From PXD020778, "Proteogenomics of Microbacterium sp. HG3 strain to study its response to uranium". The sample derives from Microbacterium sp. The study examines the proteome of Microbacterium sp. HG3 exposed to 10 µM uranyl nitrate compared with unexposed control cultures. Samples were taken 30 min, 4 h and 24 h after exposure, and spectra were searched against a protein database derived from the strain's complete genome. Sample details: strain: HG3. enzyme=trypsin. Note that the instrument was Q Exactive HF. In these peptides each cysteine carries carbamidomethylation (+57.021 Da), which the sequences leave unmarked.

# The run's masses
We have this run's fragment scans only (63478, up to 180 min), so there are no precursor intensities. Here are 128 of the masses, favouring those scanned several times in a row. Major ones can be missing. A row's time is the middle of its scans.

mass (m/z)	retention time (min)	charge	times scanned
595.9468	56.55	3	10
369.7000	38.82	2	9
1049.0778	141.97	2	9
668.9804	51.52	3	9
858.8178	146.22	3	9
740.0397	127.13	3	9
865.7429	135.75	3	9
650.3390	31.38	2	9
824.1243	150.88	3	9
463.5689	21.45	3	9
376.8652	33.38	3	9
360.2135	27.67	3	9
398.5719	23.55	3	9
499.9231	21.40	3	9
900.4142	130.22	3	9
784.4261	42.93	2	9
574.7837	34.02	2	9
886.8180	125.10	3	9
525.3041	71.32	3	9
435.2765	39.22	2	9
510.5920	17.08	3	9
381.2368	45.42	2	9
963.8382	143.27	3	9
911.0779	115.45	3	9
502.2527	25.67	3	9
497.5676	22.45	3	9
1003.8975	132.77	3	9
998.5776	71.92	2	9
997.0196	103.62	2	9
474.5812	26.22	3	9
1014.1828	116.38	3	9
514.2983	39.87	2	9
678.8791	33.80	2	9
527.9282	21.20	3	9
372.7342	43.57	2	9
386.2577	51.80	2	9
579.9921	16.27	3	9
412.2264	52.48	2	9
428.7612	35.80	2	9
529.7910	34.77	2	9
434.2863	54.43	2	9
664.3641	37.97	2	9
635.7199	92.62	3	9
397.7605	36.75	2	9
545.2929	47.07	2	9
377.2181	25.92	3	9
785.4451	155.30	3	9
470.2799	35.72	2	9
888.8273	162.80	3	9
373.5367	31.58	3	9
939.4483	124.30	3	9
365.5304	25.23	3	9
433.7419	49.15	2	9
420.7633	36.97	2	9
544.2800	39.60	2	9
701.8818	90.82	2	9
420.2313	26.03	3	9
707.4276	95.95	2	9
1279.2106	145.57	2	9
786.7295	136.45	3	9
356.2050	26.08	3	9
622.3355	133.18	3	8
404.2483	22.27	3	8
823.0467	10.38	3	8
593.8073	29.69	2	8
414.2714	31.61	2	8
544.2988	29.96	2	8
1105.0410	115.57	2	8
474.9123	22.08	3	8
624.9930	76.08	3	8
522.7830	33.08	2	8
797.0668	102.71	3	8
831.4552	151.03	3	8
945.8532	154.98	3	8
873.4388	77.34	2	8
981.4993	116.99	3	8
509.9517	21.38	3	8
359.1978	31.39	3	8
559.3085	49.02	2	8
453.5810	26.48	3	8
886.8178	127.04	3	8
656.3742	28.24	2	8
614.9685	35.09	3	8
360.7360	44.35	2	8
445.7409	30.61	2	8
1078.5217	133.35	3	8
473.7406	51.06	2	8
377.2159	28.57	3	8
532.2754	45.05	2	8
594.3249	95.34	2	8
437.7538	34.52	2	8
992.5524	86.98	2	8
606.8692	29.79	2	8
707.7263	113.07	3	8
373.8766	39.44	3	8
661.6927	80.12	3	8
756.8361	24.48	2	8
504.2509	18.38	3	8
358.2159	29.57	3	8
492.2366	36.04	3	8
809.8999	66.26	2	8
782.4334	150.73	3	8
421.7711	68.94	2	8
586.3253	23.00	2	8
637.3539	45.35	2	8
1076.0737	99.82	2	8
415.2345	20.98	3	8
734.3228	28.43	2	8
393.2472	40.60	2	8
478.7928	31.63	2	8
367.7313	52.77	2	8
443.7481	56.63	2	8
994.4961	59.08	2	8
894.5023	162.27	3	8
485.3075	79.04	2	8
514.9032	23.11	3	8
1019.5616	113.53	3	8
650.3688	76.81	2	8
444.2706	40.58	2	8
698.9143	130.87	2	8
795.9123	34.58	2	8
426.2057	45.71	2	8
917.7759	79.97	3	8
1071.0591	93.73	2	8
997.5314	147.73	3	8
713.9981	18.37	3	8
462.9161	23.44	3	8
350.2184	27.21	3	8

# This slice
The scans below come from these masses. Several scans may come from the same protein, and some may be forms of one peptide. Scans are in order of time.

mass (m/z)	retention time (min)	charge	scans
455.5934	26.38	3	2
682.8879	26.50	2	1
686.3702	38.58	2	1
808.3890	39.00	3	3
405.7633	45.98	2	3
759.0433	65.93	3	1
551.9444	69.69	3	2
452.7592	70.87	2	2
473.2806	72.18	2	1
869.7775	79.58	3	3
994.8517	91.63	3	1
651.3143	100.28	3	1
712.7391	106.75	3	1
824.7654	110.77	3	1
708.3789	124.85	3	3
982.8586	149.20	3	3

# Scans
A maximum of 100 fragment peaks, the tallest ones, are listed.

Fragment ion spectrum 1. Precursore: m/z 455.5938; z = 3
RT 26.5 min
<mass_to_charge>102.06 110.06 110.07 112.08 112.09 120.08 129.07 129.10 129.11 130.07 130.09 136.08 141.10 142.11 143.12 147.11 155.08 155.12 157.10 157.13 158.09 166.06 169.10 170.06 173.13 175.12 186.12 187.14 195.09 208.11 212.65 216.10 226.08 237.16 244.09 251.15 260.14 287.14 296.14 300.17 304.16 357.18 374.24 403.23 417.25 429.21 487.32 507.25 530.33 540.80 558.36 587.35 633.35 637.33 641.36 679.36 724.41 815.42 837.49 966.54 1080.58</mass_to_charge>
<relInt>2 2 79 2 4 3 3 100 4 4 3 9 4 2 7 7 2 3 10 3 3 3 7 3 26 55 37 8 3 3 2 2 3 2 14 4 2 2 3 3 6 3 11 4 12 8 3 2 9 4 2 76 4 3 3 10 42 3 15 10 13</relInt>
Fragment assignments:
175.12 → y1
304.16 → y2
417.25 → y3
530.33 → y4
587.35 → y5
724.41 → y6
837.49 → y7
966.54 → y8
1080.58 → y9
540.80 → y9^2
633.35 → y11^2
157.10 → b2
641.36 → b6
158.09 → y1-NH3
287.14 → y2-NH3
129.10 → a2
186.12 → internal-GK
195.09 → internal-HG
216.10 → internal-NE-CO
226.08 → internal-NE-H2O
244.09 → internal-NE
251.15 → internal-LH
300.17 → internal-GKN
357.18 → internal-NEL
429.21 → internal-GKNE
102.06 → imm. E
110.07 → imm. H
112.09 → imm. R-NH3
129.11 → imm. R
Suggested sequence: VGKNELHGLLER, near certain, 99%
Source protein: Methyltransferase (PWF71_09510, A0AAJ5SL38, Microbacterium maritypicum)

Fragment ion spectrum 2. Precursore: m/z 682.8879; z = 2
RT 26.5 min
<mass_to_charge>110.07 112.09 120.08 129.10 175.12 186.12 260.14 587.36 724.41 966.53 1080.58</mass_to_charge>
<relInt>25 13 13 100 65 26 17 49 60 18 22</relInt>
Same neutral mass as scan 1, at another charge and at about the same time. The peaks in common include scan 1's y1, y5, y6, y8 and y9.
Fragment assignments:
175.12 → y1
587.36 → y5
724.41 → y6
966.53 → y8
1080.58 → y9
129.10 → a2
186.12 → internal-GK
110.07 → imm. H
112.09 → imm. R-NH3
Suggested sequence: VGKNELHGLLER, very likely, 90%
Source protein: Methyltransferase (PWF71_09510, A0AAJ5SL38, Microbacterium maritypicum)

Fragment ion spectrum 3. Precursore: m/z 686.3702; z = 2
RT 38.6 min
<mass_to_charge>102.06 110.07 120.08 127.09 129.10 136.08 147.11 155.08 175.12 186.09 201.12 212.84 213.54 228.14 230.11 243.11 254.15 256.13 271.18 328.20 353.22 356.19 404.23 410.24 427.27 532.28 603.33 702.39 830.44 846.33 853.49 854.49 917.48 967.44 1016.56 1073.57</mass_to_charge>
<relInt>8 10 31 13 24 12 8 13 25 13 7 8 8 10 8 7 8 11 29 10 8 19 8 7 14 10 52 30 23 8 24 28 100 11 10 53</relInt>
Fragment assignments:
175.12 → y1
404.23 → y4
532.28 → y5
603.33 → y6
702.39 → y7
830.44 → y8
917.48 → y9
1016.56 → y10
1073.57 → y11
186.09 → b3
356.19 → b5
328.20 → a5
228.14 → internal-QV
230.11 → internal-ATG
Suggested sequence: AGGLGVSQVAQATGR, near certain, 99%

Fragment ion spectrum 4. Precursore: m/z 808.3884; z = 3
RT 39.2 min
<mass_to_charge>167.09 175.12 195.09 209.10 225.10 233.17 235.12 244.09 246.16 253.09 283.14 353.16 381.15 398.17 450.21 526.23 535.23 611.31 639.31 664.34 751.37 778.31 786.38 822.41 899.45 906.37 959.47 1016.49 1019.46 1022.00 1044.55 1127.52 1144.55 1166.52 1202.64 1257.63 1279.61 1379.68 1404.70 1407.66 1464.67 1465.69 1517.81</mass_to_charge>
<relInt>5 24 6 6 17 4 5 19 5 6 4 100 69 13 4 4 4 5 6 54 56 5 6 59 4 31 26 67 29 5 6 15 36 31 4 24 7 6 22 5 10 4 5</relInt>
Fragment assignments:
175.12 → y1
246.16 → y2
664.34 → y6
751.37 → y7
822.41 → y8
959.47 → y9
1016.49 → y10
1144.55 → y11
1257.63 → y12
1404.70 → y13
1517.81 → y14
1022.00 → y20^2
244.09 → b3
381.15 → b4
535.23 → b6
778.31 → b9
906.37 → b10
1019.46 → b11
1166.52 → b12
1279.61 → b13
1407.66 → b14
1464.67 → b15
1127.52 → y11-NH3
353.16 → a4
167.09 → internal-GH-CO
195.09 → internal-GH
209.10 → internal-HA
225.10 → internal-DH-CO
235.12 → internal-HP
253.09 → internal-DH
283.14 → internal-PGGA
398.17 → internal-PGGAD
526.23 → internal-PGGADQ
Suggested sequence: GADHPGGADQIFIQGHASPGTYAR, near certain, 99%

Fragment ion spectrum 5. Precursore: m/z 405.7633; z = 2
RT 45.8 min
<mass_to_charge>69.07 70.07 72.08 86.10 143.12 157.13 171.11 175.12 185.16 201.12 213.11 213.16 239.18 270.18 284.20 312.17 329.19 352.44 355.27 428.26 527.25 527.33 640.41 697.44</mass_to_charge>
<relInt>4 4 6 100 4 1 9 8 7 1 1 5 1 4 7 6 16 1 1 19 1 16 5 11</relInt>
Fragment assignments:
175.12 → y1
329.19 → y3
428.26 → y4
527.33 → y5
640.41 → y6
697.44 → y7
171.11 → b2
284.20 → b3
312.17 → y3-NH3
143.12 → a2
185.16 → internal-LV-CO
213.16 → internal-LV
270.18 → internal-GLV
70.07 → imm. P
72.08 → imm. V
86.10 → imm. L/I
Suggested sequence: IGLVVPGR, near certain, 99%
Source protein: MerR family transcriptional regulator (F6W70_00850, A0AAD3X3X0, Microbacterium maritypicum)

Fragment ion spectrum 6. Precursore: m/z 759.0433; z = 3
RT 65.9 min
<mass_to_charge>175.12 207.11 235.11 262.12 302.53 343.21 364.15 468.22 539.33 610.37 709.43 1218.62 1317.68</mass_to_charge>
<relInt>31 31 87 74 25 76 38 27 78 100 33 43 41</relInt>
Fragment assignments:
175.12 → y1
343.21 → y3
539.33 → y5
610.37 → y6
709.43 → y7
1218.62 → y11
1317.68 → y12
262.12 → b3
207.11 → internal-YA-CO
235.11 → internal-YA
364.15 → internal-YAE
Suggested sequence: GGFYAEYAVVDQEHVAPVPAR, very likely, 90%

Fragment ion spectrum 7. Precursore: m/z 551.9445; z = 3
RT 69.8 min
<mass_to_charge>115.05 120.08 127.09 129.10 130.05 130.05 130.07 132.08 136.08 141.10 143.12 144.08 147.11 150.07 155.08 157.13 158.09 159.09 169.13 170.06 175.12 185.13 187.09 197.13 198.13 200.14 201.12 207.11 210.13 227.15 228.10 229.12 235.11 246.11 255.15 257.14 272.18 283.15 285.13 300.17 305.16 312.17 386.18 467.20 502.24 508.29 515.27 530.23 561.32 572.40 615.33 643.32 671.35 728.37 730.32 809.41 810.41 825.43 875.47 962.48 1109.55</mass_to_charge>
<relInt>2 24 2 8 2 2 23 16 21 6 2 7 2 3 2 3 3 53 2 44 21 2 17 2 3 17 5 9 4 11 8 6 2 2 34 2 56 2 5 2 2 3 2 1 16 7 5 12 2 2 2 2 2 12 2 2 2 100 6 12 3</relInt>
Fragment assignments:
175.12 → y1
508.29 → y4
671.35 → y5
728.37 → y6
825.43 → y7
962.48 → y8
1109.55 → y9
300.17 → b2
158.09 → y1-NH3
305.16 → y2-NH3
272.18 → a2
127.09 → internal-PG-CO
155.08 → internal-PG
228.10 → internal-GST-H2O
246.11 → internal-GST
257.14 → internal-FH-CO
285.13 → internal-FH
386.18 → internal-TFH
120.08 → imm. F
136.08 → imm. Y
159.09 → imm. W
Suggested sequence: WIGSTFHPGYSVFR, near certain, 99%
Source protein: Methyltransferase (PWF71_09510, A0AAJ5SL38, Microbacterium maritypicum)

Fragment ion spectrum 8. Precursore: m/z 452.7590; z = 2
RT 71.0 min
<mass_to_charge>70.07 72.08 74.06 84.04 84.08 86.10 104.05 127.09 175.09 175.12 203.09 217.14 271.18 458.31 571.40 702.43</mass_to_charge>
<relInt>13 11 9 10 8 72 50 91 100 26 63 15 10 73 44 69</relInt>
Fragment assignments:
175.12 → y1
458.31 → y4
571.40 → y5
702.43 → y6
203.09 → b2
271.18 → y2-NH3
175.09 → a2
86.10 → imm. L/I
104.05 → imm. M
Suggested sequence: AMMIGLLR, near certain, 99%

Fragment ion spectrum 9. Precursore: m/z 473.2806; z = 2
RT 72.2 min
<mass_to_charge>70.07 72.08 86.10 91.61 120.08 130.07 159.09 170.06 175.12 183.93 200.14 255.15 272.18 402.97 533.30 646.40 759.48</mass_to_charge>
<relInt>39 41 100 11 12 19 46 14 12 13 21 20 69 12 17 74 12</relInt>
Fragment assignments:
175.12 → y1
533.30 → y5
646.40 → y6
759.48 → y7
272.18 → a2
86.10 → imm. L/I
159.09 → imm. W
Suggested sequence: WLLSTIGR, near certain, 99%

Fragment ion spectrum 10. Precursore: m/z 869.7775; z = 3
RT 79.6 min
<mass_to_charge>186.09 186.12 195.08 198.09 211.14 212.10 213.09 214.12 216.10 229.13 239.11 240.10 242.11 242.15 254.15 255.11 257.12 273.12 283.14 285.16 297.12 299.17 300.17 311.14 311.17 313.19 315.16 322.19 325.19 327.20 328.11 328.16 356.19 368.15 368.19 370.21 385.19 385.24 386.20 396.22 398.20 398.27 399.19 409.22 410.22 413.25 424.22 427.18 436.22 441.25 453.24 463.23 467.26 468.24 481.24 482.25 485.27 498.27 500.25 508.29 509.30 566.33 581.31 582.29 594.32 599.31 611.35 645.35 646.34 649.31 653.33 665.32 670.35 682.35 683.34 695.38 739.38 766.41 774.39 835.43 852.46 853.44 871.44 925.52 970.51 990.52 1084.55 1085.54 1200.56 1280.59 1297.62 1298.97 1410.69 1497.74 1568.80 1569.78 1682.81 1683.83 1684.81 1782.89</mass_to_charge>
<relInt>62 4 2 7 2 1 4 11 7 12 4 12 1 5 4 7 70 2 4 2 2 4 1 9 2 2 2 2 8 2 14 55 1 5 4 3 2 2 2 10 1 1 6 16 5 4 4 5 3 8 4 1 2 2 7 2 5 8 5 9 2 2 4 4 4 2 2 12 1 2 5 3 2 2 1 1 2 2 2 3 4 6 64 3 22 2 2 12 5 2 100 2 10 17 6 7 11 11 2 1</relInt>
Fragment assignments:
322.19 → y2
409.22 → y3
508.29 → y4
645.35 → y5
774.39 → y6
871.44 → y7
436.22 → y7^2
970.51 → y8
1085.54 → y9
1200.56 → y10
1297.62 → y11
649.31 → y11^2
1410.69 → y12
1497.74 → y13
1682.81 → y15
186.09 → b2
257.12 → b3
328.16 → b4
441.25 → b5
498.27 → b6
611.35 → b7
925.52 → b10
1280.59 → y11-NH3
239.11 → b3-H2O
240.10 → b3-NH3
311.14 → b4-NH3
424.22 → b5-NH3
481.24 → b6-NH3
594.32 → b7-NH3
695.38 → b8-NH3
229.13 → a3
300.17 → a4
413.25 → a5
186.12 → internal-NV-CO
198.09 → internal-TN-H2O
211.14 → internal-LP
213.09 → internal-PD
214.12 → internal-NV
216.10 → internal-TN
242.15 → internal-ALG
255.11 → internal-NAS-H2O
273.12 → internal-NAS
285.16 → internal-VNA
313.19 → internal-AALG
315.16 → internal-TNV
327.20 → internal-AAAL
328.11 → internal-PDD
385.24 → internal-LGLT
386.20 → internal-GLTN
427.18 → internal-PDDV
463.23 → internal-VPEH
Suggested sequence: NAAALGLTNVNASLPDDVPEHVSFR, near certain, 99%
Source protein: Methyltransferase (PWF71_09510, A0AAJ5SL38, Microbacterium maritypicum)

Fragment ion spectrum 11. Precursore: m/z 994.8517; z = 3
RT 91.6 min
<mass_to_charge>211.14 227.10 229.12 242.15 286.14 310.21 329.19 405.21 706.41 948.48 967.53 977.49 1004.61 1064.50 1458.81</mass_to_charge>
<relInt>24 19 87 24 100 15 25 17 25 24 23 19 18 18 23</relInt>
Fragment assignments:
706.41 → y6
1004.61 → y9
1458.81 → y13
229.12 → b2
286.14 → b3
227.10 → internal-PE
Suggested sequence: DLGFPGFPEPTHSAAPEIDGLKPYVTVK, toss-up, 60%

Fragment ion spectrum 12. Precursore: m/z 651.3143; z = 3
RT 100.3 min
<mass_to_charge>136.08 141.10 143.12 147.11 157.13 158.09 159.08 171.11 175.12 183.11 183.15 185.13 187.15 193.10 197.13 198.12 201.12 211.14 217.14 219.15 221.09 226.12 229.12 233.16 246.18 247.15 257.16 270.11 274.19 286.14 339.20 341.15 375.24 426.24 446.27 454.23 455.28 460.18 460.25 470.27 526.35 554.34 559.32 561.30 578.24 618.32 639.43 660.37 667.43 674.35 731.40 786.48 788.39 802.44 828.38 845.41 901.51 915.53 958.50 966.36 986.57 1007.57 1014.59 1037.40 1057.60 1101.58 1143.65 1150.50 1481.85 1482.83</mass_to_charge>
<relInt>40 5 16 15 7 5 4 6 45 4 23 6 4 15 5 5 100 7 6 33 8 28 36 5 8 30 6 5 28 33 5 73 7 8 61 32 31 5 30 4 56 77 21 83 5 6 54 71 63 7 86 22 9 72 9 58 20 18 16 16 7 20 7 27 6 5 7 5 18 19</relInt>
Fragment assignments:
175.12 → y1
274.19 → y2
375.24 → y3
446.27 → y4
561.30 → y5
660.37 → y6
731.40 → y7
802.44 → y8
915.53 → y9
986.57 → y10
1101.58 → y11
229.12 → b2
286.14 → b3
578.24 → b5
966.36 → b9
1037.40 → b10
1150.50 → b11
158.09 → y1-NH3
257.16 → y2-NH3
201.12 → a2
143.12 → internal-LG-CO
157.13 → internal-AL-CO
159.08 → internal-SA
171.11 → internal-LG
185.13 → internal-AL
193.10 → internal-GY-CO
221.09 → internal-GY
136.08 → imm. Y
Suggested sequence: DLGYESADDALAAVDATVR, near certain, 99%

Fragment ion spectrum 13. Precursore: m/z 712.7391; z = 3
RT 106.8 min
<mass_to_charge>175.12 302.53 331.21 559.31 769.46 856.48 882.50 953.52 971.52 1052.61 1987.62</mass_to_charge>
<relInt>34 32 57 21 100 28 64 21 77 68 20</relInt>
Fragment assignments:
175.12 → y1
331.21 → y3
559.31 → y5
769.46 → y7
856.48 → y8
971.52 → y9
882.50 → b8
1052.61 → b10
Suggested sequence: GAELREILLGIDSPLIDGVR, very likely, 90%

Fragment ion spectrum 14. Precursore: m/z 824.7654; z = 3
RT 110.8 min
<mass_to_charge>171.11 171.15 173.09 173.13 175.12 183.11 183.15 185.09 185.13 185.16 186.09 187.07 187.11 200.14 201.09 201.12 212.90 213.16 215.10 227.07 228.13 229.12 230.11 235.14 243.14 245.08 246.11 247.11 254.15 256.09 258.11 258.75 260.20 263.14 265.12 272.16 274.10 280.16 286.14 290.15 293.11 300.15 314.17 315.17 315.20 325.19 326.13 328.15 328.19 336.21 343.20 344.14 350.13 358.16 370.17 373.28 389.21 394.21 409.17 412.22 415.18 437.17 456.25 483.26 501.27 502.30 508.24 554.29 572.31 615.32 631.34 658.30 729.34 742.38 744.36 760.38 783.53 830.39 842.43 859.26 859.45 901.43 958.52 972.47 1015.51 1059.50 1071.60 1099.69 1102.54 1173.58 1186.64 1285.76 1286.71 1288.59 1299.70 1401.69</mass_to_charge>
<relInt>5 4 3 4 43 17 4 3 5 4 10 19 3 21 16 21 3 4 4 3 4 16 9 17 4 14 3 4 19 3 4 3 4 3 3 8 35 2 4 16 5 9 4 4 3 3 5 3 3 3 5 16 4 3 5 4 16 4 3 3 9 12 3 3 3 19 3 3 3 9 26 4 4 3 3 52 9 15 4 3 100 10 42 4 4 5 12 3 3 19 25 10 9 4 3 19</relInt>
Fragment assignments:
175.12 → y1
290.15 → y2
389.21 → y3
502.30 → y4
631.34 → y5
760.38 → y6
859.45 → y7
958.52 → y8
1071.60 → y9
1186.64 → y10
1299.70 → y11
201.12 → b2
272.16 → b3
343.20 → b4
501.27 → b6
572.31 → b7
1102.54 → b12
1173.58 → b13
1401.69 → b15
243.14 → y4-NH3^2
742.38 → y6-H2O
842.43 → y7-NH3
183.11 → b2-H2O
254.15 → b3-H2O
325.19 → b4-H2O
412.22 → b5-H2O
483.26 → b6-H2O
554.29 → b7-H2O
173.13 → a2
315.20 → a4
173.09 → internal-AT
185.13 → internal-AI
185.16 → internal-LV-CO
187.07 → internal-DA
187.11 → internal-VD-CO
200.14 → internal-AK
213.16 → internal-LV
215.10 → internal-VD
229.12 → internal-ID
230.11 → internal-SAA
300.15 → internal-DAI
315.17 → internal-AKD
328.19 → internal-DLV
358.16 → internal-VEE
415.18 → internal-DDAI
Suggested sequence: LSAASAATAKDDAIDLVVEELVDR, near certain, 99%

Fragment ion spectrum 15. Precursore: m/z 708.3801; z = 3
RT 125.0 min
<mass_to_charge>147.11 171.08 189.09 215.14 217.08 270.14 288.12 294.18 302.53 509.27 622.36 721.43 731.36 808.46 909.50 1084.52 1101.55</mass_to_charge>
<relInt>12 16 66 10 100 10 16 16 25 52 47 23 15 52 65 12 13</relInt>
Fragment assignments:
147.11 → y1
294.18 → y2
509.27 → y4
622.36 → y5
721.43 → y6
808.46 → y7
909.50 → y8
217.08 → b2
288.12 → b3
731.36 → b7
1101.55 → b10
1084.52 → b10-NH3
189.09 → a2
215.14 → internal-IT
Suggested sequence: SEATDKVIEQITSVLSQFK, near certain, 99%
Source protein: DNA translocase FtsK (PWF71_09565, A0AAJ5SEI1, Microbacterium maritypicum)

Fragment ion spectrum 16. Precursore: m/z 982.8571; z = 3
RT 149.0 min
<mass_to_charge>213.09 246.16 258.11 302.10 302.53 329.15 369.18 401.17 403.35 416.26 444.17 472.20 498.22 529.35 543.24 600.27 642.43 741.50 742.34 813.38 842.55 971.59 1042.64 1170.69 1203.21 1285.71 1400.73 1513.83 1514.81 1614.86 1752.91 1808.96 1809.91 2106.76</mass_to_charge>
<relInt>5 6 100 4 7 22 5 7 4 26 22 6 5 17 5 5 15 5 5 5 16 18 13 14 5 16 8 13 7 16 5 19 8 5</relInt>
Fragment assignments:
246.16 → y2
416.26 → y4
529.35 → y5
642.43 → y6
741.50 → y7
842.55 → y8
971.59 → y9
1042.64 → y10
1170.69 → y11
1285.71 → y12
1400.73 → y13
1513.83 → y14
1614.86 → y15
1808.96 → y17
258.11 → b3
329.15 → b4
444.17 → b5
543.24 → b6
600.27 → b7
742.34 → b9
813.38 → b10
472.20 → internal-LDDQ
Suggested sequence: DAAADVGAAAVLLGHTLDDQAETVLLGLAR, near certain, 99%

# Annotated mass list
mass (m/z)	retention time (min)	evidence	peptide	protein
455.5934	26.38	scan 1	VGKNELHGLLER	Methyltransferase (A0AAJ5SL38)
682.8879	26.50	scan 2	VGKNELHGLLER	Methyltransferase (A0AAJ5SL38)
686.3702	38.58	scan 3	AGGLGVSQVAQATGR	-
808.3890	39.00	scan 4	GADHPGGADQIFIQGHASPGTYAR	-
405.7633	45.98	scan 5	IGLVVPGR	MerR family transcriptional regulator (A0AAD3X3X0)
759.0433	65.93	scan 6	GGFYAEYAVVDQEHVAPVPAR	-
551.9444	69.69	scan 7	WIGSTFHPGYSVFR	Methyltransferase (A0AAJ5SL38)
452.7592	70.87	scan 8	AMMIGLLR	-
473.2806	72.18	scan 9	WLLSTIGR	-
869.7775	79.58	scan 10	NAAALGLTNVNASLPDDVPEHVSFR	Methyltransferase (A0AAJ5SL38)
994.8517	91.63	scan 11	DLGFPGFPEPTHSAAPEIDGLKPYVTVK (uncertain)	-
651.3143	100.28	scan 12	DLGYESADDALAAVDATVR	-
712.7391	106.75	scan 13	GAELREILLGIDSPLIDGVR	-
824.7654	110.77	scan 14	LSAASAATAKDDAIDLVVEELVDR	-
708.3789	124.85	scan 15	SEATDKVIEQITSVLSQFK	DNA translocase FtsK (A0AAJ5SEI1)
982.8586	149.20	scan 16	DAAADVGAAAVLLGHTLDDQAETVLLGLAR	-

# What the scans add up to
- Scans 1, 2, 7 and 10: 3 peptides of Methyltransferase (PWF71_09510, A0AAJ5SL38, Microbacterium maritypicum). These scans cover residues 102-126, 136-147 and 174-187 of its 213 residues.